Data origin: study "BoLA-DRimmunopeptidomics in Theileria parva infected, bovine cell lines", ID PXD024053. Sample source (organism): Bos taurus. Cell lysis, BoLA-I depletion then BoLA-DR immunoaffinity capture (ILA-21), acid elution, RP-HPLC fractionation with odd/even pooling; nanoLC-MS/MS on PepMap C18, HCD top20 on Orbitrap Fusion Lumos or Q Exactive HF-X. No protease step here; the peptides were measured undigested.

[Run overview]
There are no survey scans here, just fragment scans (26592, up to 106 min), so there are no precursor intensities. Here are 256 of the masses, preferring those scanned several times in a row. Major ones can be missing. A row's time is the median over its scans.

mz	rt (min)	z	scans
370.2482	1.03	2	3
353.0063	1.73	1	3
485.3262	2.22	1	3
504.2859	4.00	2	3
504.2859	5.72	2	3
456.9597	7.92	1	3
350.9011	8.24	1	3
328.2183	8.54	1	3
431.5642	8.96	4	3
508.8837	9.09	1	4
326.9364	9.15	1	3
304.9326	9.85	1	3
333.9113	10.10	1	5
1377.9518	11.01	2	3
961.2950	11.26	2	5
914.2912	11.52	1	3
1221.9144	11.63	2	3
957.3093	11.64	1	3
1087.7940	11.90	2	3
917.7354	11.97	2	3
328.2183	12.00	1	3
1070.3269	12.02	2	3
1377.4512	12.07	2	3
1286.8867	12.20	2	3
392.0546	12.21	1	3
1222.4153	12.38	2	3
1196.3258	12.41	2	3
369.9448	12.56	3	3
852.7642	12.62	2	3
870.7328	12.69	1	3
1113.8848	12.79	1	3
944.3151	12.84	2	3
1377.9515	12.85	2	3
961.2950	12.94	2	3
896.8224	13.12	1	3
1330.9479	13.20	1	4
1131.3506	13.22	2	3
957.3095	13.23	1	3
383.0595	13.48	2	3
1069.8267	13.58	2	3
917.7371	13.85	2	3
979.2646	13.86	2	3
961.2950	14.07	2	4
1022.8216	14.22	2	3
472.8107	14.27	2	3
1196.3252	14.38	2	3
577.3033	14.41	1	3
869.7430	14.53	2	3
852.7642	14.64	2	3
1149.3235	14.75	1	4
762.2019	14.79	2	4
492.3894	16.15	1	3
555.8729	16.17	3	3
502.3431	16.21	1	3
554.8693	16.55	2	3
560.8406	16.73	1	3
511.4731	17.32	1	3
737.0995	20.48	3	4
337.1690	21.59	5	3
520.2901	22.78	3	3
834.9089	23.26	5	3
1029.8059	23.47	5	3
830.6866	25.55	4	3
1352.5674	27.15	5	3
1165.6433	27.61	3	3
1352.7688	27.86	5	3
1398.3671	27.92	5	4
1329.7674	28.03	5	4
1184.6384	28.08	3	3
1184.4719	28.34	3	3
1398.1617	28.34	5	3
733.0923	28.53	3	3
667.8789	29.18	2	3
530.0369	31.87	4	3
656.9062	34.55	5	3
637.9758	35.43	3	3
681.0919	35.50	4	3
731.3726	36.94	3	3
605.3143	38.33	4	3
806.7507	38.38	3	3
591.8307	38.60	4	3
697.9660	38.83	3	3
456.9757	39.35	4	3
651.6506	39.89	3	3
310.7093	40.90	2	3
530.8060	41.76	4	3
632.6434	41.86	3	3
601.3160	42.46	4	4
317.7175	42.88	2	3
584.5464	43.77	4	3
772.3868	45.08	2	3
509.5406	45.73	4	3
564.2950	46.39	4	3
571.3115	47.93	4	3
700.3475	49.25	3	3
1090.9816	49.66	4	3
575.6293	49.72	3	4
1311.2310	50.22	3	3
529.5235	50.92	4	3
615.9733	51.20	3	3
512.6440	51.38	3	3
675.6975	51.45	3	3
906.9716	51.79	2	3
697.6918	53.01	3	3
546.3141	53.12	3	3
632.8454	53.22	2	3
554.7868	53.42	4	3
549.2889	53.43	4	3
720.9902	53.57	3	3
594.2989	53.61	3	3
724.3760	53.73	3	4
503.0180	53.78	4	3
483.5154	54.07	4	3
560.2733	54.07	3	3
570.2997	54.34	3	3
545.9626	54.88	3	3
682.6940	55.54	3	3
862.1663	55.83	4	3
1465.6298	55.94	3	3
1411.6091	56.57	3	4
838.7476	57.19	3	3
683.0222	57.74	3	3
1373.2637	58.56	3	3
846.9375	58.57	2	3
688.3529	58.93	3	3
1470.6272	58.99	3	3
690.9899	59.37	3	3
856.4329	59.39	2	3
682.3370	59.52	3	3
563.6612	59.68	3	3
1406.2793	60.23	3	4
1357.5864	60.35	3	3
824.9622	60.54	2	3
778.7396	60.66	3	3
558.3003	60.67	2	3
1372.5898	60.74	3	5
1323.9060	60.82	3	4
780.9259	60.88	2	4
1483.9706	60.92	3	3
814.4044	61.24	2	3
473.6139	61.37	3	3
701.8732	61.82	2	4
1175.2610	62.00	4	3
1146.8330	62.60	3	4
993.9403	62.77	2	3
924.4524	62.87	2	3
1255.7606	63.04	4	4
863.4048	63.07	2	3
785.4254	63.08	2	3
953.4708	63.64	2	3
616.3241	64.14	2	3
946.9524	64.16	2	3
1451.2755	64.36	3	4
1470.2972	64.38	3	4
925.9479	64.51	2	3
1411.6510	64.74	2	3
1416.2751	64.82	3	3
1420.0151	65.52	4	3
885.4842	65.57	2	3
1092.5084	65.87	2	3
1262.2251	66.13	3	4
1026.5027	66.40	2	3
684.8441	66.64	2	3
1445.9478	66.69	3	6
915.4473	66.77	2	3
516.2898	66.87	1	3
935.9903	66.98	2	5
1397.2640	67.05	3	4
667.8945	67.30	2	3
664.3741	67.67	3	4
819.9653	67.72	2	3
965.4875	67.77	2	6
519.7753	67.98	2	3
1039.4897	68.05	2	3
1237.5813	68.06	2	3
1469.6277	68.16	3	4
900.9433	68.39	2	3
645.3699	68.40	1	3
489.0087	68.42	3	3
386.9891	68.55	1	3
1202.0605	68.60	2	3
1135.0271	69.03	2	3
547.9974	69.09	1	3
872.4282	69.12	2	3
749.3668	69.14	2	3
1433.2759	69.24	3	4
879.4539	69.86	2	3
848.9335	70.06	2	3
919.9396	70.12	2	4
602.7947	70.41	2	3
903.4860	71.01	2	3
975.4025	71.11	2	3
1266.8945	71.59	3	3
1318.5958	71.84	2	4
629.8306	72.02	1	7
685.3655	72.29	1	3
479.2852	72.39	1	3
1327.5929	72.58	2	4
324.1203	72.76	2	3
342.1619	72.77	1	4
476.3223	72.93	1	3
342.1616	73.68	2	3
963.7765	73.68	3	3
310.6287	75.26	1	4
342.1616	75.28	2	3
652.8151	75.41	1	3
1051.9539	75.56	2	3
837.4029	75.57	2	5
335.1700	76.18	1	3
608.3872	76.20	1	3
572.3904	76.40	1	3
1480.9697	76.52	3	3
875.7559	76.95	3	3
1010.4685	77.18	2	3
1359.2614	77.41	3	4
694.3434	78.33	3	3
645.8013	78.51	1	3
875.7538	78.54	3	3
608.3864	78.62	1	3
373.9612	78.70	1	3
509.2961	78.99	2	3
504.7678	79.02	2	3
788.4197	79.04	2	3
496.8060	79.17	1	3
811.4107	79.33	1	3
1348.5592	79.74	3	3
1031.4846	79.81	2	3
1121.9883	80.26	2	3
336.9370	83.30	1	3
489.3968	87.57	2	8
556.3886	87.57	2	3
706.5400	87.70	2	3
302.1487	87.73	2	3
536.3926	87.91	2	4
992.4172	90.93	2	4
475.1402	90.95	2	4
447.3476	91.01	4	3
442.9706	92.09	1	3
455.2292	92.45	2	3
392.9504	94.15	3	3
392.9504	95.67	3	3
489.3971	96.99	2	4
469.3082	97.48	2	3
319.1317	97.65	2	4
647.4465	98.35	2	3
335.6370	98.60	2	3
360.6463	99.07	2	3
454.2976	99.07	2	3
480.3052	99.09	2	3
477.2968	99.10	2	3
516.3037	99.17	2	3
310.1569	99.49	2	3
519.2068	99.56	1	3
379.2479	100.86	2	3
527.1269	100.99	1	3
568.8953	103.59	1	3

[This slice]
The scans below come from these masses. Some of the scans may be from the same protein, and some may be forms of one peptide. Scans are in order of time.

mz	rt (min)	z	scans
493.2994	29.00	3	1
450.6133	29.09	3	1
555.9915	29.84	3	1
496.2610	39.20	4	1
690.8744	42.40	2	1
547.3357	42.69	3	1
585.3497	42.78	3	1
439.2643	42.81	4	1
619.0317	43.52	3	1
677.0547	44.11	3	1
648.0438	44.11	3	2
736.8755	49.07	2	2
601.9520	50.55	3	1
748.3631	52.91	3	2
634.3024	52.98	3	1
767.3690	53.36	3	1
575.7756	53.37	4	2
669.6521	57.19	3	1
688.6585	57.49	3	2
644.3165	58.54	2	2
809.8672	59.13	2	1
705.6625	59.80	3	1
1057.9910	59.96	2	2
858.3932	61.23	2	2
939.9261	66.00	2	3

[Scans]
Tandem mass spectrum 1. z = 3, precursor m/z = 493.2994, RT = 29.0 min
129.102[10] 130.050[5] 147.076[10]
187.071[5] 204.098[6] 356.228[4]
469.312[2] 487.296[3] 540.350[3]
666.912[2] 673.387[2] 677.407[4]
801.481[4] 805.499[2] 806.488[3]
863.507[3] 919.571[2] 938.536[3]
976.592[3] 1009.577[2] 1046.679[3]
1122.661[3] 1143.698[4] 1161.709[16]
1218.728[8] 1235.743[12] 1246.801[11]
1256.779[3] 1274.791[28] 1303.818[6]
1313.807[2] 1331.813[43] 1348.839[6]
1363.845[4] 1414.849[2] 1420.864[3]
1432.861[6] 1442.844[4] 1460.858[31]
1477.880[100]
Peak annotations: y1 +Q = 147.08, y2 +G = 204.10, y6 = 673.39, y7 +K = 801.48, y8 +H = 938.54, y9 +A = 1009.58, y10 +I = 1122.66, y11 +L = 1235.74, y12 +K = 1363.85, y13 +G = 1420.86, b4 = 356.23, b5 +I = 469.31, b6 +A = 540.35, b7 +H = 677.41, b8 +K = 805.50, b10 +KL = 1046.68, b11 +D = 1161.71, b12 +I = 1274.79, b13 +G = 1331.81, y1-NH3 = 130.05, y2-NH3 = 187.07, y11-NH3 = 1218.73, b11-H2O = 1143.70, b12-H2O = 1256.78, b13-H2O = 1313.81, a12 = 1246.80, a13 = 1303.82, prec-H2O+++ = 487.30, prec = 1477.88
Best match: GGKLIAHKKLDIGQ
ID confidence: secure, 99%
From: FAT atypical cadherin 1 (FAT1, A0A3Q1M5W5)

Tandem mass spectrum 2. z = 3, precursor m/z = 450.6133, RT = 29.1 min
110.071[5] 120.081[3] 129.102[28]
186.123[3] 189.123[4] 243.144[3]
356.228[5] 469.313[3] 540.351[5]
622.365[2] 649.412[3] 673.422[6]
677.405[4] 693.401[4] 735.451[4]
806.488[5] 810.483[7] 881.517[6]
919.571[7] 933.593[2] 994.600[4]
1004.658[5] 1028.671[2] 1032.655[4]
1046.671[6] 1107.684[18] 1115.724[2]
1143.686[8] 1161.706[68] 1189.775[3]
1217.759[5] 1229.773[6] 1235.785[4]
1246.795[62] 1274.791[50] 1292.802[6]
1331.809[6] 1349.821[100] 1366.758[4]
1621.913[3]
Compared with scan 1, the neutral mass is about 128.06 Da lighter. Shared peaks include scan 1's b4, b5, b6, b7, b10, b11 and b12. Shifted by that mass: that scan's y7 to 673.42 (y6 here), y8 to 810.48 (y7 here), y9 to 881.52 (y8 here), y10 to 994.60 (y9 here), y11 to 1107.68 (y10 here).
Peak annotations: y2 +IG = 189.12, y6 = 673.42, y7 +H = 810.48, y8 +A = 881.52, y9 +I = 994.60, y10 +L = 1107.68, y11 +K = 1235.79, y12 +G = 1292.80, b3 +GGK = 243.14, b4 +L = 356.23, b5 +I = 469.31, b6 +A = 540.35, b7 +H = 677.41, b9 +KK = 933.59, b10 +L = 1046.67, b11 +D = 1161.71, b12 +I = 1274.79, y11-H2O = 1217.76, b10-H2O = 1028.67, b11-H2O = 1143.69, a7 = 649.41, a12 = 1246.80, prec = 1349.82, internal-GK = 186.12, H immonium = 110.07
Best match: GGKLIAHKKLDIG
ID confidence: secure, 99%
From: FAT atypical cadherin 1 (FAT1, A0A3Q1M5W5)

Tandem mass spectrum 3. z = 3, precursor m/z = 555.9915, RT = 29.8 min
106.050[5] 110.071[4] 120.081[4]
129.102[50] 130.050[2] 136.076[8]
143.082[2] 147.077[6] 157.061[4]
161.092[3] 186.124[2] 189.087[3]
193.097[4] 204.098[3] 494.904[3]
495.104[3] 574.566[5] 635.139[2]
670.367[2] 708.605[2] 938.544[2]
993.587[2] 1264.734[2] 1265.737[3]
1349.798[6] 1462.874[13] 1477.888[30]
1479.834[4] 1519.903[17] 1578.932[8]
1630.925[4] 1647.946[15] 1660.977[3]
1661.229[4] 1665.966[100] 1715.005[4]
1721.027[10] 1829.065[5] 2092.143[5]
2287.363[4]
Relative to scan 1, this peptide measures about 188.08 Da heavier. Shared peaks include that scan's y1, y2 and y8. Moved by the same mass: that scan's b8 to 993.59 (b10 here), b11 to 1349.80 (b13 here), b12 to 1462.87 (b14 here), b13 to 1519.90 (b15 here).
Peak annotations: y1 +Q = 147.08, y2 +G = 204.10, y8 = 938.54, y14 = 1477.89, y15 +T = 1578.93, b2 +ST = 189.09, b10 = 993.59, b13 +KLD = 1349.80, b14 +I = 1462.87, b15 +G = 1519.90, y1-NH3 = 130.05, a2 = 161.09, prec = 1665.97, H immonium = 110.07
Best match: STGGKLIAHKKLDIGQ
ID confidence: probable, 90%
From: FAT atypical cadherin 1 (FAT1, A0A3Q1M5W5)

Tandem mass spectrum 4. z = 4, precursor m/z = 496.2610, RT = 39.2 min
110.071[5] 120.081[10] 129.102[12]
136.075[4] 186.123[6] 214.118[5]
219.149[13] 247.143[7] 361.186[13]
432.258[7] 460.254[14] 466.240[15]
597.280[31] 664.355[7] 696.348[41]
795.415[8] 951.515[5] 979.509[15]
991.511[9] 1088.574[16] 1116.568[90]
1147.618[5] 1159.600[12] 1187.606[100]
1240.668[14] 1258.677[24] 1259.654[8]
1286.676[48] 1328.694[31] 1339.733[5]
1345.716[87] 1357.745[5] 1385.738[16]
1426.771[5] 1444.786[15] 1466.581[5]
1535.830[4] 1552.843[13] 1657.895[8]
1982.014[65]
Peak annotations: y4 = 466.24, y5 +M = 597.28, y6 +V = 696.35, y7 +V = 795.42, b8 = 979.51, b9 +H = 1116.57, b10 +A = 1187.61, b11 +V = 1286.68, b12 +V = 1385.74, a8 = 951.52, a9 = 1088.57, a11 = 1258.68, a12 = 1357.75, prec++ = 991.51, prec = 1982.01, H immonium = 110.07, Y immonium = 136.08
Best match: MRLRTYSAHAVVMYARG
ID confidence: probable, 90%
From: FAT atypical cadherin 1 (FAT1, A0A3Q1M5W5)

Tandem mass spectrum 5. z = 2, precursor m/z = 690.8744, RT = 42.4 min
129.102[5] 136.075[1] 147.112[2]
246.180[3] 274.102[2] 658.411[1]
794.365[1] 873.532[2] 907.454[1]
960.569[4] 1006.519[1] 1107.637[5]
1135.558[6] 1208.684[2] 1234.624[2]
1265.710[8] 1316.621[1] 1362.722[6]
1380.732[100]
Peak annotations: y1 +K = 147.11, y2 +V = 246.18, y6 = 658.41, y8 +SK = 873.53, y9 +S = 960.57, y10 +F = 1107.64, y11 +T = 1208.68, y12 +G = 1265.71, b3 +DGT = 274.10, b8 = 794.37, b9 +I = 907.45, b10 +V = 1006.52, b11 +E = 1135.56, b12 +V = 1234.62, y1-H2O = 129.10, prec = 1380.73
Best match: DGTFSSKAIVEVK
ID confidence: secure, 99%
From: FAT atypical cadherin 1 (FAT1, A0A3Q1M5W5)

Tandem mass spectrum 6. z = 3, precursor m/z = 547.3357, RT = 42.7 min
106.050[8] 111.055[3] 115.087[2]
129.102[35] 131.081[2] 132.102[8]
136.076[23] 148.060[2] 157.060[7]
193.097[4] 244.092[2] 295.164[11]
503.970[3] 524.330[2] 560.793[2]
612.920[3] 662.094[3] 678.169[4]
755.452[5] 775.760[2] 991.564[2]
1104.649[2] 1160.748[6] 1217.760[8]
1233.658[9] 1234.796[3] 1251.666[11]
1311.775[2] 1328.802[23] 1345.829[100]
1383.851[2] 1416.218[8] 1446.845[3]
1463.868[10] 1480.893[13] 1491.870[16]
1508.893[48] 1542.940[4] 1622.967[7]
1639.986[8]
Peak annotations: y1 +L = 132.10, y2 +Y = 295.16, b9++ = 524.33, b10 +I = 1160.75, b11 +G = 1217.76, b12 +Q = 1345.83, b13 +Y = 1508.89, b12-NH3 = 1328.80, b13-NH3 = 1491.87, a13 = 1480.89, prec = 1639.99, Y immonium = 136.08
Best match: KLIAHKKLDIGQYL
ID confidence: probable, 90%
From: FAT atypical cadherin 1 (FAT1, A0A3Q1M5W5)

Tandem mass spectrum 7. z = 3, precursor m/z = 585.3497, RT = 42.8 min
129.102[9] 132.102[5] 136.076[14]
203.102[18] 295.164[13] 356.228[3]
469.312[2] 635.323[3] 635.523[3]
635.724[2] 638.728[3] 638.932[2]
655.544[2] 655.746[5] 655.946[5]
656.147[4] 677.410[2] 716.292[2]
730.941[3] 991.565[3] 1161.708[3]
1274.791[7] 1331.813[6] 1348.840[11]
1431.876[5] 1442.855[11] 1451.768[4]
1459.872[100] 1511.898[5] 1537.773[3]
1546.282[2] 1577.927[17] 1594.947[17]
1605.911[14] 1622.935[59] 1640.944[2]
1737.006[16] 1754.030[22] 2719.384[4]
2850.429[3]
Compared with scan 6, this peptide measures about 114.04 Da heavier. Shared peaks include that scan's y1 and y2. Moved by the same mass: that scan's b10 to 1274.79 (b12 here), b11 to 1331.81 (b13 here), b12 to 1459.87 (b14 here), b13 to 1622.94 (b15 here).
Peak annotations: y1 +L = 132.10, y2 +Y = 295.16, y13 = 1511.90, b4 = 356.23, b5 +I = 469.31, b7 +AH = 677.41, b11 = 1161.71, b12 +I = 1274.79, b13 +G = 1331.81, b14 +Q = 1459.87, b15 +Y = 1622.94, b14-NH3 = 1442.86, b15-NH3 = 1605.91, a14 = 1431.88, a15 = 1594.95, prec = 1754.03, Y immonium = 136.08
Best match: GGKLIAHKKLDIGQYL
ID confidence: secure, 99%
From: FAT atypical cadherin 1 (FAT1, A0A3Q1M5W5)

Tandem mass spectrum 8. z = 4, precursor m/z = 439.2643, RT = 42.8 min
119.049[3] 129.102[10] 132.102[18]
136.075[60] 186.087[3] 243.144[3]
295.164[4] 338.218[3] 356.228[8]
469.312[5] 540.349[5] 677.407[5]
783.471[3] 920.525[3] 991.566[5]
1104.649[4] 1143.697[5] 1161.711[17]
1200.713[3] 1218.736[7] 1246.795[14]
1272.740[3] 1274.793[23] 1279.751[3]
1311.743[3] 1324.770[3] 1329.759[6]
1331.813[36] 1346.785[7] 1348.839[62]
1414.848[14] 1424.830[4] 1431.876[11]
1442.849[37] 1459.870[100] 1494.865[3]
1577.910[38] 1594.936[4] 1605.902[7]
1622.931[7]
The same neutral mass as scan 7, at another charge and at about the same time. Shared peaks include scan 7's b7, b11, b12, b13, b14, b15, y1 and y2.
Peak annotations: y1 +L = 132.10, y2 +Y = 295.16, b3 +GGK = 243.14, b4 +L = 356.23, b5 +I = 469.31, b6 +A = 540.35, b7 +H = 677.41, b11 = 1161.71, b12 +I = 1274.79, b13 +G = 1331.81, b14 +Q = 1459.87, b15 +Y = 1622.93, y13-NH3 = 1494.87, b4-H2O = 338.22, b11-H2O = 1143.70, b14-NH3 = 1442.85, b15-NH3 = 1605.90, a12 = 1246.80, a14 = 1431.88, a15 = 1594.94, internal-GQ = 186.09, Y immonium = 136.08
Best match: GGKLIAHKKLDIGQYL
ID confidence: secure, 99%
From: FAT atypical cadherin 1 (FAT1, A0A3Q1M5W5)

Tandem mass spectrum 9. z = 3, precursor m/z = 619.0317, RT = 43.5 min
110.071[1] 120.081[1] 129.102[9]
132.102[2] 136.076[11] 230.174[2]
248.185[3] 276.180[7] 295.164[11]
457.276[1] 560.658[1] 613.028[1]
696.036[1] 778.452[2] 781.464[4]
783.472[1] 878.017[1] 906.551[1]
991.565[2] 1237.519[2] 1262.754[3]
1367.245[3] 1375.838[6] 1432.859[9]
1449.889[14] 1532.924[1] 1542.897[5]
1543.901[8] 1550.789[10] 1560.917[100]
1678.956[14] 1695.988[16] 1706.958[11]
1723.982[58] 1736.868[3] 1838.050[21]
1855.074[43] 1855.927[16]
Against scan 8, this peptide measures about 101.05 Da heavier. Recurring here: that scan's y1 and y2. Moved by the same mass: that scan's b4 to 457.28 (b5 here), b7 to 778.45 (b8 here), b11 to 1262.75 (b12 here), b12 to 1375.84 (b13 here), b13 to 1432.86 (b14 here).
Peak annotations: y1 +L = 132.10, y2 +Y = 295.16, b5 = 457.28, b8 +IAH = 778.45, b9 +K = 906.55, b12 +KLD = 1262.75, b13 +I = 1375.84, b14 +G = 1432.86, b15 +Q = 1560.92, b16 +Y = 1723.98, b15-H2O = 1542.90, b15-NH3 = 1543.90, b16-NH3 = 1706.96, a15 = 1532.92, a16 = 1695.99, prec-H2O+++ = 613.03, prec = 1855.07, H immonium = 110.07, Y immonium = 136.08
Best match: TGGKLIAHKKLDIGQYL
ID confidence: secure, 99%
From: FAT atypical cadherin 1 (FAT1, A0A3Q1M5W5)

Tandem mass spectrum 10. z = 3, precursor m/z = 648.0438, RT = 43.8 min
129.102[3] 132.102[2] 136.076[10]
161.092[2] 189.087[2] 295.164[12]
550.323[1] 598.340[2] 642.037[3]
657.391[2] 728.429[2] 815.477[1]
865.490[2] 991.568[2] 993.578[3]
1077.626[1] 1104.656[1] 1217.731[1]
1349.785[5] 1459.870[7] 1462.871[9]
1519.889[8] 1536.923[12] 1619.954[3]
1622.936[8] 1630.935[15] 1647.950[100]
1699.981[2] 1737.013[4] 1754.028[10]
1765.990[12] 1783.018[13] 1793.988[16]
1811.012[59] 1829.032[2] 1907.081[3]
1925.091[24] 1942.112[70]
Against scan 9, this peptide measures about 87.04 Da heavier. Shared peaks include scan 9's y1 and y2. Shifted by that mass: scan 9's b8 to 865.49 (b9 here), b9 to 993.58 (b10 here), b12 to 1349.79 (b13 here), b13 to 1462.87 (b14 here), b14 to 1519.89 (b15 here).
Peak annotations: y1 +L = 132.10, y2 +Y = 295.16, y9 = 1077.63, y16 = 1754.03, b2 +ST = 189.09, b7 = 657.39, b8 +A = 728.43, b9 +H = 865.49, b10 +K = 993.58, b13 +KLD = 1349.79, b14 +I = 1462.87, b15 +G = 1519.89, b16 +Q = 1647.95, b17 +Y = 1811.01, y16-NH3 = 1737.01, b11-NH3 = 1104.66, b12-NH3 = 1217.73, b16-NH3 = 1630.94, b16-H2O++ = 815.48, b17-NH3 = 1793.99, a2 = 161.09, a16 = 1619.95, a17 = 1783.02, prec-H2O+++ = 642.04, prec = 1942.11, Y immonium = 136.08
Best match: STGGKLIAHKKLDIGQYL
ID confidence: secure, 99%
From: FAT atypical cadherin 1 (FAT1, A0A3Q1M5W5)

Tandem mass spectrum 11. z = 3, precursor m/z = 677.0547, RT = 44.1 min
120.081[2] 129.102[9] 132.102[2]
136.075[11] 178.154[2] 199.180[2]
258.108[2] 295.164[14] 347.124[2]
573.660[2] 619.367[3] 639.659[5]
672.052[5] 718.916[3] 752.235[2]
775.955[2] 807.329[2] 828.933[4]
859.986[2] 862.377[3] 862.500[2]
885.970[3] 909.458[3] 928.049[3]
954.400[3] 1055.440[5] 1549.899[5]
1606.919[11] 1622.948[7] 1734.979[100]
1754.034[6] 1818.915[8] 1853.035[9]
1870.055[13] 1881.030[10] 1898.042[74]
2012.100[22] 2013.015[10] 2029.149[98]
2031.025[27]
Compared with scan 10, this peptide measures about 87.03 Da heavier. The peaks in common include scan 10's y1, y2 and y16. Shifted by that mass: scan 10's b14 to 1549.90 (b15 here), b15 to 1606.92 (b16 here), b16 to 1734.98 (b17 here), b17 to 1898.04 (b18 here).
Peak annotations: y1 +L = 132.10, y2 +Y = 295.16, y16 = 1754.03, y17++ +T = 928.05, b14++ = 718.92, b15 +I = 1549.90, b16 +G = 1606.92, b17 +Q = 1734.98, b18 +Y = 1898.04, y14-NH3 = 1622.95, b3-H2O = 258.11, b18-NH3 = 1881.03, a18 = 1870.06, prec = 2029.15, Y immonium = 136.08
Best match: SSTGGKLIAHKKLDIGQYL
ID confidence: probable, 90%
From: FAT atypical cadherin 1 (FAT1, A0A3Q1M5W5)

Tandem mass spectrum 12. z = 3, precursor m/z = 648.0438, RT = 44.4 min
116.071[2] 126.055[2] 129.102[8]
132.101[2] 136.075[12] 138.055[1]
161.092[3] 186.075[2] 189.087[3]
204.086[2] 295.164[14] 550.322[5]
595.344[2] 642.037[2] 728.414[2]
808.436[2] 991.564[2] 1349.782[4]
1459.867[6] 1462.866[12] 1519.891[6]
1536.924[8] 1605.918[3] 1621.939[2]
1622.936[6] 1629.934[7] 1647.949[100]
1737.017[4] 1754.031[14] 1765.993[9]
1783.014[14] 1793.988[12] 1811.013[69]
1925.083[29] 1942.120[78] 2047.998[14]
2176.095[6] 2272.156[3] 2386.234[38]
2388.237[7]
Same precursor as scan 10. The peaks in common include that scan's b13, b14, b15, b16, b17, y1, y2 and y16.
Peak annotations: y1 +L = 132.10, y2 +Y = 295.16, y16 = 1754.03, b2 +ST = 189.09, b13 = 1349.78, b14 +I = 1462.87, b15 +G = 1519.89, b16 +Q = 1647.95, b17 +Y = 1811.01, b16-H2O = 1629.93, b17-NH3 = 1793.99, a2 = 161.09, a17 = 1783.01, prec-H2O+++ = 642.04, Y immonium = 136.08
Best match: STGGKLIAHKKLDIGQYL
ID confidence: probable, 90%
From: FAT atypical cadherin 1 (FAT1, A0A3Q1M5W5)

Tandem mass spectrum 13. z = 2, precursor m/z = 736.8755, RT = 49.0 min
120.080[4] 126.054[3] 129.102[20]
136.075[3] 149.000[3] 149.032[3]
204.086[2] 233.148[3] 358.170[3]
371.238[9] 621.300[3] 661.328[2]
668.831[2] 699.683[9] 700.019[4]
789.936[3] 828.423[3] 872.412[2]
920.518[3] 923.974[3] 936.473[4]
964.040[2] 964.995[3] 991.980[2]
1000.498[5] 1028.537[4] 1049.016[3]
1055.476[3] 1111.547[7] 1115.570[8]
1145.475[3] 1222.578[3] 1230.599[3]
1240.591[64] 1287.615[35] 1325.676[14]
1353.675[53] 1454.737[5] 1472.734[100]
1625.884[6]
Peak annotations: y2 +IT = 233.15, y6 = 828.42, y8 +SI = 1028.54, y9 +S = 1115.57, y10 +D = 1230.60, y11 +G = 1287.62, b4 = 358.17, b10 = 1111.55, b11 +E = 1240.59, b12 +I = 1353.68, b11-H2O = 1222.58, b12-NH3++ = 668.83, a12 = 1325.68, prec = 1472.73, F immonium = 120.08, Y immonium = 136.08
Best match: GKGDSSIRYFEIT
ID confidence: secure, 99%
From: Coronin (CORO1C, A0AAA9SY31)

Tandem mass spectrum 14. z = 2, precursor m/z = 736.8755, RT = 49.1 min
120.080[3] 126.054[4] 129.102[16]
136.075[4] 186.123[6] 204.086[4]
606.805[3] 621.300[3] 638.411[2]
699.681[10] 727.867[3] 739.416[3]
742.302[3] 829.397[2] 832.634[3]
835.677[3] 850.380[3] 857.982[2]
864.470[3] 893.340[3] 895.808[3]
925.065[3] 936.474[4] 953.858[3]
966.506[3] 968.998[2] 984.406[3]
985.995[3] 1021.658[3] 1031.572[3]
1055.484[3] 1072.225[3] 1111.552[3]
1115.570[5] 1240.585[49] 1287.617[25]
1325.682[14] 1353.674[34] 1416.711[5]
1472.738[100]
The same precursor as scan 13 and at about the same time. The peaks in common include that scan's b10, b11, b12, y9 and y11.
Peak annotations: y9 = 1115.57, y11 +GD = 1287.62, b2 +GK = 186.12, b10 = 1111.55, b11 +E = 1240.59, b12 +I = 1353.67, a12 = 1325.68, prec-H2O++ = 727.87, prec = 1472.74, F immonium = 120.08, Y immonium = 136.08
Best match: GKGDSSIRYFEIT
ID confidence: probable, 90%
From: Coronin (CORO1C, A0AAA9SY31)

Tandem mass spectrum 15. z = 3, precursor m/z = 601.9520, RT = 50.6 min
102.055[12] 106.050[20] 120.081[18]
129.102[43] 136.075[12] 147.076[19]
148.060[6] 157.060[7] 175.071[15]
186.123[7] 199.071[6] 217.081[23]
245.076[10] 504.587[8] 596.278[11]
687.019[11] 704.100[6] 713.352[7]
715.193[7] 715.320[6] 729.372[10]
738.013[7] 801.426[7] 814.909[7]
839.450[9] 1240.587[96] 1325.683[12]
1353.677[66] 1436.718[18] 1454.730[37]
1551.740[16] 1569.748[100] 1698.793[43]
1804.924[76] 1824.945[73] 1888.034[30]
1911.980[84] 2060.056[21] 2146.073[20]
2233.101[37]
Compared with scan 14, this peptide measures about 331.10 Da heavier. The peaks in common include that scan's b2, b11 and b12.
Peak annotations: y1 +S = 106.05, b2 +GK = 186.12, b8 = 801.43, b11 +YFE = 1240.59, b12 +I = 1353.68, b13 +T = 1454.73, b14 +D = 1569.75, b15 +E = 1698.79, y2-H2O = 217.08, y12-NH3++ = 715.32, b13-H2O = 1436.72, b14-H2O = 1551.74, a12 = 1325.68, prec-NH3+++ = 596.28, internal-SS-CO = 147.08, internal-SS-H2O = 157.06, internal-SS = 175.07, internal-DE = 245.08, E immonium = 102.06, F immonium = 120.08, Y immonium = 136.08
Best match: GKGDSSIRYFEITDES
ID confidence: probable, 90%
From: Coronin (CORO1C, A0AAA9SY31)

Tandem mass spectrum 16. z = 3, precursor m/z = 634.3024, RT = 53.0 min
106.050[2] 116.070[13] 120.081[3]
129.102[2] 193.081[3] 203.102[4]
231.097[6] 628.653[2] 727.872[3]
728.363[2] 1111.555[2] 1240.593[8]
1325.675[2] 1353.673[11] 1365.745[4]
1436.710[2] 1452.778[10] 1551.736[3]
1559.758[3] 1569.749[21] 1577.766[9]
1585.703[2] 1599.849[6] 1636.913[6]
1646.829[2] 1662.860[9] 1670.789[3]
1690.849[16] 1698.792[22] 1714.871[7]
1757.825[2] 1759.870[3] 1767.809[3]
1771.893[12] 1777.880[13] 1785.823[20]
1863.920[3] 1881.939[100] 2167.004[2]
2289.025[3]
Against scan 15, this peptide measures about 97.05 Da heavier. The peaks in common include scan 15's b11, b12, b14 and b15. Moved by the same mass: scan 15's y1 to 203.10 (y2 here).
Peak annotations: y1 +P = 116.07, y2 +S = 203.10, b10 = 1111.56, b11 +E = 1240.59, b12 +I = 1353.67, b13++ +T = 727.87, b14 +D = 1569.75, b15 +E = 1698.79, b16 +S = 1785.82, b13-H2O = 1436.71, b14-H2O = 1551.74, b16-H2O = 1767.81, a12 = 1325.68, a15 = 1670.79, a16 = 1757.83, F immonium = 120.08
Best match: GKGDSSIRYFEITDESP
ID confidence: probable, 90%
From: Coronin (CORO1C, A0AAA9SY31)

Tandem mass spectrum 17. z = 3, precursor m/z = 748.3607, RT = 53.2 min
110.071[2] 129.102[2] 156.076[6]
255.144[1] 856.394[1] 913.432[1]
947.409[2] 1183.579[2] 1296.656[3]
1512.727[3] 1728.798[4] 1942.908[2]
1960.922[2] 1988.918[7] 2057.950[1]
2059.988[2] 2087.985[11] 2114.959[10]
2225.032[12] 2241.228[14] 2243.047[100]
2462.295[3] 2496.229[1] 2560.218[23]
Peak annotations: y1 +H = 156.08, y2 +V = 255.14, y8 = 947.41, y16 = 1942.91, y17 +D = 2057.95, y18 +G = 2114.96, b10 = 1183.58, b11 +I = 1296.66, b13 +TD = 1512.73, b15 +ES = 1728.80, b16++ +P = 913.43, b17 +Y = 1988.92, b18 +V = 2087.99, b15-NH3++ = 856.39, a17 = 1960.92, a18 = 2059.99, prec = 2243.05, H immonium = 110.07
Best match: KGDSSIRYFEITDESPYVH
ID confidence: secure, 99%
From: Coronin (CORO1C, A0AAA9SY31)

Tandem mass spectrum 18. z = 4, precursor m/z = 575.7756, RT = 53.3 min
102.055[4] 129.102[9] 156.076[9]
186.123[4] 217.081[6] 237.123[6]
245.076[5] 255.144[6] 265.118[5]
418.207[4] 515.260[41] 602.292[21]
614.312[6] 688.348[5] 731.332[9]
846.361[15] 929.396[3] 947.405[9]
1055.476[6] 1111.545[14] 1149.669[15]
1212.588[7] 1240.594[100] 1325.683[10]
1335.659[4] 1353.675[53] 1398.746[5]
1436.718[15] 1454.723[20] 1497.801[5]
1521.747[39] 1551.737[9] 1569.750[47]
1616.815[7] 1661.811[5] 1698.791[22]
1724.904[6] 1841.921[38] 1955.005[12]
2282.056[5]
Compared with scan 17, the neutral mass is about 57.01 Da heavier. The peaks in common include that scan's y1, y2 and y8. Shifted by that mass: that scan's b10 to 1240.59 (b11 here), b11 to 1353.68 (b12 here), b13 to 1569.75 (b14 here).
Peak annotations: y1 +H = 156.08, y2 +V = 255.14, y3 +Y = 418.21, y4 +P = 515.26, y5 +S = 602.29, y6 +E = 731.33, y7 +D = 846.36, y8 +T = 947.41, b2 +GK = 186.12, b10 = 1111.55, b11 +E = 1240.59, b12 +I = 1353.68, b13 +T = 1454.72, b14 +D = 1569.75, b15 +E = 1698.79, y8-H2O = 929.40, b12-H2O = 1335.66, b13-H2O = 1436.72, b14-H2O = 1551.74, a12 = 1325.68, internal-TD = 217.08, internal-DE = 245.08, E immonium = 102.06
Best match: GKGDSSIRYFEITDESPYVH
ID confidence: secure, 99%
From: Coronin (CORO1C, A0AAA9SY31)

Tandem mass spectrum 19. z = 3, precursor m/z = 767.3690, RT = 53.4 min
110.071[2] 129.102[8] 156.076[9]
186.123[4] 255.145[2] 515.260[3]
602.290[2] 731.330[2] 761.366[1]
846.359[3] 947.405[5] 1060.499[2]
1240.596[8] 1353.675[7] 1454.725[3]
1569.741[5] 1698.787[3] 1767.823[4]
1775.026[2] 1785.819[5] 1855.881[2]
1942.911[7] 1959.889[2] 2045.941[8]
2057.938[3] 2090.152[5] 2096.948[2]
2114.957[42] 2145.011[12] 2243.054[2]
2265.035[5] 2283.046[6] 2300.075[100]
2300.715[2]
The same neutral mass as scan 18, at another charge and at about the same time. The peaks in common include that scan's b15, y1, y2, y4, y5, y6, y7 and y8.
Peak annotations: y1 +H = 156.08, y2 +V = 255.15, y4 +PY = 515.26, y5 +S = 602.29, y6 +E = 731.33, y7 +D = 846.36, y8 +T = 947.41, y9 +I = 1060.50, y15 = 1855.88, y16 +S = 1942.91, y17 +D = 2057.94, y18 +G = 2114.96, y19 +K = 2243.05, b2 +GK = 186.12, b11 = 1240.60, b12 +I = 1353.68, b13 +T = 1454.73, b14 +D = 1569.74, b15 +E = 1698.79, b16 +S = 1785.82, b18 +PY = 2045.94, b19 +V = 2145.01, y18-H2O = 2096.95, b16-H2O = 1767.82, prec-H2O+++ = 761.37, prec = 2300.08, H immonium = 110.07
Best match: GKGDSSIRYFEITDESPYVH
ID confidence: secure, 99%
From: Coronin (CORO1C, A0AAA9SY31)

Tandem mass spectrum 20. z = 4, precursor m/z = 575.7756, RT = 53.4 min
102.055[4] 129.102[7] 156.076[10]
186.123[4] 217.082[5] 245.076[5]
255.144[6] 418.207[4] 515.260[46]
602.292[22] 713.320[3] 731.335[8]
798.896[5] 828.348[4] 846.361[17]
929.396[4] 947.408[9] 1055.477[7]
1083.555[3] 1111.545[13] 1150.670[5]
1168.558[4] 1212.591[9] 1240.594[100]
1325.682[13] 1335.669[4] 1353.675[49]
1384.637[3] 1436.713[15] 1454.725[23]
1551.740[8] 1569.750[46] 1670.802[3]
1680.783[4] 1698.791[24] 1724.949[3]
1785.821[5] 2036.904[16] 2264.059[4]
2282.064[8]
Same precursor as scan 18 and at about the same time. Recurring here: that scan's y1, y2, y3, y4, y5, y6, y7 and y8.
Peak annotations: y1 +H = 156.08, y2 +V = 255.14, y3 +Y = 418.21, y4 +P = 515.26, y5 +S = 602.29, y6 +E = 731.34, y7 +D = 846.36, y8 +T = 947.41, b2 +GK = 186.12, b10 = 1111.55, b11 +E = 1240.59, b12 +I = 1353.68, b13 +T = 1454.73, b14 +D = 1569.75, b15 +E = 1698.79, b16 +S = 1785.82, y6-H2O = 713.32, y7-H2O = 828.35, y8-H2O = 929.40, b12-H2O = 1335.67, b13-H2O = 1436.71, b14-H2O = 1551.74, b15-H2O = 1680.78, a10 = 1083.56, a11 = 1212.59, a12 = 1325.68, a15 = 1670.80, internal-TD = 217.08, internal-DE = 245.08, E immonium = 102.06
Best match: GKGDSSIRYFEITDESPYVH
ID confidence: secure, 98%
From: Coronin (CORO1C, A0AAA9SY31)

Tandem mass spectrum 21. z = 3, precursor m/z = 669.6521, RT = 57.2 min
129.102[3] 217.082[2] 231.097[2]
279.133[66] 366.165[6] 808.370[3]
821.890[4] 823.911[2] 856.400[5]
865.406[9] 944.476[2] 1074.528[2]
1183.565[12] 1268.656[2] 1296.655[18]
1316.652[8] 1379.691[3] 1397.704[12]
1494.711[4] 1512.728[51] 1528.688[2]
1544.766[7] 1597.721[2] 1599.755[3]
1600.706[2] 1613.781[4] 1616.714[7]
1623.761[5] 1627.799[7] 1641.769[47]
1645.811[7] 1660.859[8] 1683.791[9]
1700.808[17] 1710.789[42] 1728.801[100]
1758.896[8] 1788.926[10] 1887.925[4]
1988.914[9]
Against scan 17, this peptide measures about 236.13 Da lighter. Recurring here: scan 17's b10, b11, b13 and b15.
Peak annotations: y2 +PY = 279.13, y3 +S = 366.17, b10 = 1183.57, b11 +I = 1296.66, b12 +T = 1397.70, b13 +D = 1512.73, b14 +E = 1641.77, b15 +S = 1728.80, b12-H2O = 1379.69, b13-H2O = 1494.71, b14-H2O = 1623.76, b15-H2O = 1710.79, a11 = 1268.66, a14 = 1613.78, a15 = 1700.81, internal-TD = 217.08
Best match: KGDSSIRYFEITDESPY
ID confidence: probable, 90%
From: Coronin (CORO1C, A0AAA9SY31)

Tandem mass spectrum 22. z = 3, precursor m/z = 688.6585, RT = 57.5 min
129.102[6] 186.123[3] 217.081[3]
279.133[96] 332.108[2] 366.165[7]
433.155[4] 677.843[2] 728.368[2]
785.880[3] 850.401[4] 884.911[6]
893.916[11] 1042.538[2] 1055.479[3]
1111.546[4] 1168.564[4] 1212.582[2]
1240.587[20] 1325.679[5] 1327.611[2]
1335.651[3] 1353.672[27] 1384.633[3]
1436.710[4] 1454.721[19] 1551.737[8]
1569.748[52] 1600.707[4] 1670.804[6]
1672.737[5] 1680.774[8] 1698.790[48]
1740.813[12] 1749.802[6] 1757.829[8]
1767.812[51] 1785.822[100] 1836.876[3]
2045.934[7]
Against scan 21, this peptide measures about 57.02 Da heavier. Shared peaks include scan 21's y2 and y3. Shifted by that mass: that scan's b10 to 1240.59 (b11 here), b11 to 1353.67 (b12 here), b12 to 1454.72 (b13 here), b13 to 1569.75 (b14 here), b14 to 1698.79 (b15 here).
Peak annotations: y2 +PY = 279.13, y3 +S = 366.17, b2 +GK = 186.12, b10 = 1111.55, b11 +E = 1240.59, b12 +I = 1353.67, b13 +T = 1454.72, b14 +D = 1569.75, b15 +E = 1698.79, b16 +S = 1785.82, b13-H2O = 1436.71, b14-H2O = 1551.74, b15-H2O = 1680.77, b16-H2O = 1767.81, a12 = 1325.68, a15 = 1670.80, a16 = 1757.83, internal-TD = 217.08, internal-DES = 332.11, internal-TDES = 433.16
Best match: GKGDSSIRYFEITDESPY
ID confidence: probable, 90%
From: Coronin (CORO1C, A0AAA9SY31)

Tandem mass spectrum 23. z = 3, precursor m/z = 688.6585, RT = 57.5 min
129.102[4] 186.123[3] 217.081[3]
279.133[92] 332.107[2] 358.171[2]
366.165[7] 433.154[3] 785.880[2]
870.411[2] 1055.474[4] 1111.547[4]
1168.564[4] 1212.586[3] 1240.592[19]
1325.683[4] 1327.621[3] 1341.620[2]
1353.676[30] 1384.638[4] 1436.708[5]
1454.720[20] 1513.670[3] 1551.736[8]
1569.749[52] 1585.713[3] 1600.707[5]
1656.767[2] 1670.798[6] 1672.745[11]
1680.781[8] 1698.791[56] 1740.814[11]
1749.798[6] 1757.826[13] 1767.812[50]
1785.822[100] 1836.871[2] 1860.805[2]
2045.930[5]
The same precursor as scan 22 and at about the same time. The peaks in common include scan 22's b11, b12, b13, b14, b15, b16, y2 and y3.
Peak annotations: y2 +PY = 279.13, y3 +S = 366.17, b2 +GK = 186.12, b4 +GD = 358.17, b10 = 1111.55, b11 +E = 1240.59, b12 +I = 1353.68, b13 +T = 1454.72, b14 +D = 1569.75, b15 +E = 1698.79, b16 +S = 1785.82, b13-H2O = 1436.71, b14-H2O = 1551.74, b15-H2O = 1680.78, b16-H2O = 1767.81, a12 = 1325.68, a15 = 1670.80, a16 = 1757.83, internal-TD = 217.08, internal-DES = 332.11, internal-TDES = 433.15
Best match: GKGDSSIRYFEITDESPY
ID confidence: secure, 99%
From: Coronin (CORO1C, A0AAA9SY31)

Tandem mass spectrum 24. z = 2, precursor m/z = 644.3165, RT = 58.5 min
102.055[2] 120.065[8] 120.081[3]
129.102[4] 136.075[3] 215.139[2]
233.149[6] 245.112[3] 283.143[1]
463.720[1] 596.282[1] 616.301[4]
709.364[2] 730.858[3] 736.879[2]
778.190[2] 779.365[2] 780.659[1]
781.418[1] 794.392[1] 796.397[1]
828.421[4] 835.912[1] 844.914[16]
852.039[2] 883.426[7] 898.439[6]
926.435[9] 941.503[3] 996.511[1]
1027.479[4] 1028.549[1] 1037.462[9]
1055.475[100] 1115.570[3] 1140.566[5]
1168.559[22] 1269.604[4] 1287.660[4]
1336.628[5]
Against scan 13, this peptide measures about 185.12 Da lighter. The peaks in common include that scan's y2, y6 and y9. Shifted by that mass: that scan's b10 to 926.44 (b8 here), b11 to 1055.48 (b9 here), b12 to 1168.56 (b10 here).
Peak annotations: y1 +T = 120.07, y2 +I = 233.15, y6 = 828.42, y7 +I = 941.50, y9 +SS = 1115.57, b6 = 616.30, b7 +Y = 779.37, b8 +F = 926.44, b8++ = 463.72, b9 +E = 1055.48, b10 +I = 1168.56, y1-H2O = 102.06, y2-H2O = 215.14, b9-H2O = 1037.46, a8 = 898.44, a9 = 1027.48, a10 = 1140.57, internal-RYFE = 596.28, F immonium = 120.08, Y immonium = 136.08
Best match: GDSSIRYFEIT
ID confidence: secure, 99%
From: Coronin (CORO1C, A0AAA9SY31)

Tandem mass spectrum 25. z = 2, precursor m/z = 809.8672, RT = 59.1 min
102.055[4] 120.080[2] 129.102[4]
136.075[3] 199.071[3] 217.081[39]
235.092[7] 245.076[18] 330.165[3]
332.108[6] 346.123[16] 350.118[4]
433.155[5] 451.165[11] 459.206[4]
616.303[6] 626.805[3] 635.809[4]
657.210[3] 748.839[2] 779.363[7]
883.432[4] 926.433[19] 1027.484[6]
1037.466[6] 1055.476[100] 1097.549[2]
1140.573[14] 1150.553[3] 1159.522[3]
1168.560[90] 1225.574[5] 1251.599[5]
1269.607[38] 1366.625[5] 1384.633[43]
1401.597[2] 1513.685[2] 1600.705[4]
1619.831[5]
Compared with scan 15, the neutral mass is about 185.11 Da lighter. Moved by the same mass: that scan's b8 to 616.30 (b6 here), b11 to 1055.48 (b9 here), b12 to 1168.56 (b10 here), b13 to 1269.61 (b11 here), b14 to 1384.63 (b12 here).
Peak annotations: y2 +ES = 235.09, y3 +D = 350.12, y4 +T = 451.17, y9 = 1159.52, b6 = 616.30, b7 +Y = 779.36, b8 +F = 926.43, b9 +E = 1055.48, b10 +I = 1168.56, b11 +T = 1269.61, b12 +D = 1384.63, b13 +E = 1513.69, y2-H2O = 217.08, y3-H2O = 332.11, y4-H2O = 433.16, b9-H2O = 1037.47, b10-H2O = 1150.55, b11-H2O = 1251.60, b12-H2O = 1366.63, a9 = 1027.48, internal-DE = 245.08, internal-ITD = 330.17, internal-TDE = 346.12, internal-EITD = 459.21, E immonium = 102.06, F immonium = 120.08, Y immonium = 136.08
Best match: GDSSIRYFEITDES
ID confidence: secure, 99%
From: Coronin (CORO1C, A0AAA9SY31)

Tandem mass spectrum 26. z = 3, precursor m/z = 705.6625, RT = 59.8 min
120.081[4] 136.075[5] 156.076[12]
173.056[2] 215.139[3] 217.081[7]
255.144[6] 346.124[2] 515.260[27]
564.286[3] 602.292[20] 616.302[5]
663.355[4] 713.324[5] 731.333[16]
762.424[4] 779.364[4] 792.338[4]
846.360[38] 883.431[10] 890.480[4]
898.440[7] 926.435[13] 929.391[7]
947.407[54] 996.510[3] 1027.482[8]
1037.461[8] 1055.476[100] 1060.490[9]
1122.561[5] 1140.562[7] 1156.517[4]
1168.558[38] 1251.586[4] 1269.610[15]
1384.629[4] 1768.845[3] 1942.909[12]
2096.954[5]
Relative to scan 17, this peptide measures about 128.09 Da lighter. Shared peaks include scan 17's y1, y2, y8 and y16. Moved by the same mass: scan 17's b10 to 1055.48 (b9 here), b11 to 1168.56 (b10 here), b13 to 1384.63 (b12 here).
Peak annotations: y1 +H = 156.08, y2 +V = 255.14, y4 +PY = 515.26, y5 +S = 602.29, y6 +E = 731.33, y7 +D = 846.36, y8 +T = 947.41, y9 +I = 1060.49, y14 = 1768.85, y16 +SS = 1942.91, b2 +GD = 173.06, b6 = 616.30, b7 +Y = 779.36, b8 +F = 926.44, b9 +E = 1055.48, b10 +I = 1168.56, b11 +T = 1269.61, b12 +D = 1384.63, y6-H2O = 713.32, y8-H2O = 929.39, b9-H2O = 1037.46, b11-H2O = 1251.59, b14-NH3++ = 792.34, a8 = 898.44, a9 = 1027.48, a10 = 1140.56, internal-IT = 215.14, internal-TD = 217.08, internal-TDE = 346.12, F immonium = 120.08, Y immonium = 136.08
Best match: GDSSIRYFEITDESPYVH
ID confidence: secure, 99%
From: Coronin (CORO1C, A0AAA9SY31)

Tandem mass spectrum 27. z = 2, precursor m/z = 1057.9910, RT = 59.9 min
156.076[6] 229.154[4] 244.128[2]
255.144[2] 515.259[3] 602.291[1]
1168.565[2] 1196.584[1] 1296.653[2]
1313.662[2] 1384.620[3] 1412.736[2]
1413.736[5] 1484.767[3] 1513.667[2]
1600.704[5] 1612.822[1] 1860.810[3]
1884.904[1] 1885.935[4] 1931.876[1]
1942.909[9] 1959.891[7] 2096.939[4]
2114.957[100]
The same neutral mass as scan 26, at another charge and at about the same time. Shared peaks include that scan's b10, y1, y2, y4, y5 and y16.
Peak annotations: y1 +H = 156.08, y2 +V = 255.14, y4 +PY = 515.26, y5 +S = 602.29, y16 = 1942.91, b10 = 1168.57, b13 +TDE = 1513.67, b14 +S = 1600.70, b16 +PY = 1860.81, b17 +V = 1959.89, prec = 2114.96
Best match: GDSSIRYFEITDESPYVH
ID confidence: probable, 90%
From: Coronin (CORO1C, A0AAA9SY31)

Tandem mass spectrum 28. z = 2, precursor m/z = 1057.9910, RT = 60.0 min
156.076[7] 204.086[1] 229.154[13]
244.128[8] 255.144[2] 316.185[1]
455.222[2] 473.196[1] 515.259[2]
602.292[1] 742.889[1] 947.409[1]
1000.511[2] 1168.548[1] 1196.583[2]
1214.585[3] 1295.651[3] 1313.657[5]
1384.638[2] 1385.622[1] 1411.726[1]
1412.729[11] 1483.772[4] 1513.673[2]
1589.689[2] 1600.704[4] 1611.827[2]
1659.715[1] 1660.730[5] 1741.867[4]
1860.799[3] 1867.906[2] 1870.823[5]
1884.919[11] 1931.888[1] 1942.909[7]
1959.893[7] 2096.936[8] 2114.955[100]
The same precursor as scan 27 and at about the same time. The peaks in common include that scan's b13, b14, b17, y1, y2, y4, y5 and y16.
Peak annotations: y1 +H = 156.08, y2 +V = 255.14, y4 +PY = 515.26, y5 +S = 602.29, y8 +TDE = 947.41, y16 = 1942.91, b10 = 1168.55, b12 +TD = 1384.64, b13 +E = 1513.67, b14 +S = 1600.70, b17 +PYV = 1959.89, a17 = 1931.89, prec = 2114.96
Best match: GDSSIRYFEITDESPYVH
ID confidence: probable, 90%
From: Coronin (CORO1C, A0AAA9SY31)

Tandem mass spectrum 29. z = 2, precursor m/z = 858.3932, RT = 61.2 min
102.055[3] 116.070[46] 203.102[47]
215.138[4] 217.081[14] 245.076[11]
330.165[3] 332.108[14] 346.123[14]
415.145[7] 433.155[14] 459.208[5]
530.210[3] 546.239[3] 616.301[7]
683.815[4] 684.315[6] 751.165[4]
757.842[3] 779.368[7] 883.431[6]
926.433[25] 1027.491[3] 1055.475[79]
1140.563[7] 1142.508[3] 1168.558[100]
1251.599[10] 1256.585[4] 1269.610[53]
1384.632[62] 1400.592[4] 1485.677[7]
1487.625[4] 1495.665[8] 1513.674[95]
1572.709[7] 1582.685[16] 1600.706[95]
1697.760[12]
Compared with scan 25, this peptide measures about 97.05 Da heavier. Recurring here: scan 25's b6, b7, b8, b9, b10, b11, b12 and b13. Shifted by that mass: that scan's y9 to 1256.59 (y10 here).
Peak annotations: y1 +P = 116.07, y2 +S = 203.10, y10 = 1256.59, b6 = 616.30, b7 +Y = 779.37, b8 +F = 926.43, b9 +E = 1055.48, b10 +I = 1168.56, b11 +T = 1269.61, b12 +D = 1384.63, b13 +E = 1513.67, b14 +S = 1600.71, y5-H2O = 530.21, b11-H2O = 1251.60, b12-H2O++ = 683.82, b13-H2O = 1495.67, b14-H2O = 1582.69, a10 = 1140.56, a13 = 1485.68, a14 = 1572.71, internal-IT = 215.14, internal-TD = 217.08, internal-DE = 245.08, internal-ITD = 330.17, internal-DES = 332.11, internal-TDE = 346.12, internal-TDES = 433.16, internal-EITD = 459.21, E immonium = 102.06
Best match: GDSSIRYFEITDESP
ID confidence: secure, 99%
From: Coronin (CORO1C, A0AAA9SY31)

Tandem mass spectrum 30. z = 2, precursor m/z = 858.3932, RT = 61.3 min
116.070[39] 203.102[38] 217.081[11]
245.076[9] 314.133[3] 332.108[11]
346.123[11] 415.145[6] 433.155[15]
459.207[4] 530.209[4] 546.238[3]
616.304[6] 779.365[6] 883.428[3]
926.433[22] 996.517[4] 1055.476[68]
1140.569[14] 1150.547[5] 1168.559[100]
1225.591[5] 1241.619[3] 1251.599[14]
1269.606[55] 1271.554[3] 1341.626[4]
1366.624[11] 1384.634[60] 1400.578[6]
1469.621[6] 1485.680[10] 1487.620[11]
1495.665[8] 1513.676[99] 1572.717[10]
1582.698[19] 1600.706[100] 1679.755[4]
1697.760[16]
Same precursor as scan 29 and at about the same time. Shared peaks include scan 29's b9, b10, b11, b12, b13, b14, y1 and y2.
Peak annotations: y1 +P = 116.07, y2 +S = 203.10, b6 = 616.30, b7 +Y = 779.37, b8 +F = 926.43, b9 +E = 1055.48, b10 +I = 1168.56, b11 +T = 1269.61, b12 +D = 1384.63, b13 +E = 1513.68, b14 +S = 1600.71, y3-H2O = 314.13, y5-H2O = 530.21, b10-H2O = 1150.55, b11-H2O = 1251.60, b12-H2O = 1366.62, b13-H2O = 1495.67, b14-H2O = 1582.70, a10 = 1140.57, a11 = 1241.62, a13 = 1485.68, a14 = 1572.72, internal-TD = 217.08, internal-DE = 245.08, internal-DES = 332.11, internal-TDE = 346.12, internal-TDES = 433.16, internal-EITD = 459.21
Best match: GDSSIRYFEITDESP
ID confidence: secure, 99%
From: Coronin (CORO1C, A0AAA9SY31)

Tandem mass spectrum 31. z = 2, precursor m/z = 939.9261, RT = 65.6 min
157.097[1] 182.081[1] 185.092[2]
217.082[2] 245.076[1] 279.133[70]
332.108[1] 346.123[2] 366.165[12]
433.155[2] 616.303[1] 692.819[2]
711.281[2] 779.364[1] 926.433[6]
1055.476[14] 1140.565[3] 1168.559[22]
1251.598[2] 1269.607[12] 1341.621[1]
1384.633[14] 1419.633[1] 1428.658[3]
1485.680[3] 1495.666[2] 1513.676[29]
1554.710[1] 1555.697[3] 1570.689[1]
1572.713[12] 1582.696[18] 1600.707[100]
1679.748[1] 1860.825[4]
Against scan 21, the neutral mass is about 128.10 Da lighter. Shared peaks include that scan's y2 and y3. Moved by the same mass: that scan's b10 to 1055.48 (b9 here), b11 to 1168.56 (b10 here), b12 to 1269.61 (b11 here), b13 to 1384.63 (b12 here), b14 to 1513.68 (b13 here).
Peak annotations: y1 +Y = 182.08, y2 +P = 279.13, y3 +S = 366.17, y6 +TDE = 711.28, y11 = 1419.63, b6 = 616.30, b7 +Y = 779.36, b8 +F = 926.43, b9 +E = 1055.48, b10 +I = 1168.56, b11 +T = 1269.61, b12 +D = 1384.63, b12++ = 692.82, b13 +E = 1513.68, b14 +S = 1600.71, b11-H2O = 1251.60, b13-H2O = 1495.67, b14-H2O = 1582.70, b15-H2O = 1679.75, a10 = 1140.57, a13 = 1485.68, a14 = 1572.71, internal-SP-CO = 157.10, internal-SP = 185.09, internal-TD = 217.08, internal-DE = 245.08, internal-DES = 332.11, internal-TDE = 346.12, internal-TDES = 433.16
Best match: GDSSIRYFEITDESPY
ID confidence: secure, 99%
From: Coronin (CORO1C, A0AAA9SY31)

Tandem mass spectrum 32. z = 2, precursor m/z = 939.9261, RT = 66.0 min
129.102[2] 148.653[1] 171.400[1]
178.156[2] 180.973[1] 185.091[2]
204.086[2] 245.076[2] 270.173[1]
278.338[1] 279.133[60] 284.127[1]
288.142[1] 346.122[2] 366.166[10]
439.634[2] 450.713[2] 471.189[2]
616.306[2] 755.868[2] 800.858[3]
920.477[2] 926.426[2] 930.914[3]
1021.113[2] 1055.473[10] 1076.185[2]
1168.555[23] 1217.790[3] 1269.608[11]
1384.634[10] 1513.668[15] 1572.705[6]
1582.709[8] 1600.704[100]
Same precursor as scan 31 and at about the same time. The peaks in common include that scan's b9, b10, b11, b12, b13, b14, y2 and y3.
Peak annotations: y2 +PY = 279.13, y3 +S = 366.17, b6 = 616.31, b8 +YF = 926.43, b9 +E = 1055.47, b10 +I = 1168.56, b11 +T = 1269.61, b12 +D = 1384.63, b13 +E = 1513.67, b14 +S = 1600.70, b14++ = 800.86, b14-H2O = 1582.71, a14 = 1572.71, prec-H2O++ = 930.91, internal-SP = 185.09, internal-DE = 245.08, internal-TDE = 346.12
Best match: GDSSIRYFEITDESPY
ID confidence: secure, 99%
From: Coronin (CORO1C, A0AAA9SY31)

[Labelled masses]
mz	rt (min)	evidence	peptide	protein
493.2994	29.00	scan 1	GGKLIAHKKLDIGQ	FAT1
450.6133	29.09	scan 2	GGKLIAHKKLDIG	FAT1
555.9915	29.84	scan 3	STGGKLIAHKKLDIGQ	FAT1
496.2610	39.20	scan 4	MRLRTYSAHAVVMYARG	FAT1
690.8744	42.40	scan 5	DGTFSSKAIVEVK	FAT1
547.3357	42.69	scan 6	KLIAHKKLDIGQYL	FAT1
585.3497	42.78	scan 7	GGKLIAHKKLDIGQYL	FAT1
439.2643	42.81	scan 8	GGKLIAHKKLDIGQYL	FAT1
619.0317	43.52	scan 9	TGGKLIAHKKLDIGQYL	FAT1
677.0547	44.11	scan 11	SSTGGKLIAHKKLDIGQYL	FAT1
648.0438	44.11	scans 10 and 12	STGGKLIAHKKLDIGQYL	FAT1
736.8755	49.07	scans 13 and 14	GKGDSSIRYFEIT	CORO1C
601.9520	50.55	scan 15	GKGDSSIRYFEITDES	CORO1C
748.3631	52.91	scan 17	KGDSSIRYFEITDESPYVH	CORO1C
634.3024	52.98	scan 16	GKGDSSIRYFEITDESP	CORO1C
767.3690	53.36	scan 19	GKGDSSIRYFEITDESPYVH	CORO1C
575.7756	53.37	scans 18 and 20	GKGDSSIRYFEITDESPYVH	CORO1C
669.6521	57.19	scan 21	KGDSSIRYFEITDESPY	CORO1C
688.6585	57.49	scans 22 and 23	GKGDSSIRYFEITDESPY	CORO1C
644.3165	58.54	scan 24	GDSSIRYFEIT	CORO1C
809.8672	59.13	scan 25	GDSSIRYFEITDES	CORO1C
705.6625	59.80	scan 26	GDSSIRYFEITDESPYVH	CORO1C
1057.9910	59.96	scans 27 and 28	GDSSIRYFEITDESPYVH	CORO1C
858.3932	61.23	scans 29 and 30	GDSSIRYFEITDESP	CORO1C
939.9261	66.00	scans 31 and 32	GDSSIRYFEITDESPY	CORO1C

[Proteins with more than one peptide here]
- Scans 1, 2, 3, 4, 5, 6, 7, 8, 9, 10, 11 and 12: 10 peptides of FAT atypical cadherin 1 (FAT1, A0A3Q1M5W5). These scans cover residues 3000-3012, 3593-3611 and 3857-3873 of its 4600 residues.
- Scans 13, 14, 15, 16, 17, 18, 19, 20, 21, 22, 23, 24, 25, 26, 27, 28, 29, 30, 31 and 32: 12 peptides of Coronin (CORO1C, A0AAA9SY31). These scans cover residues 323-342 of its 513 residues.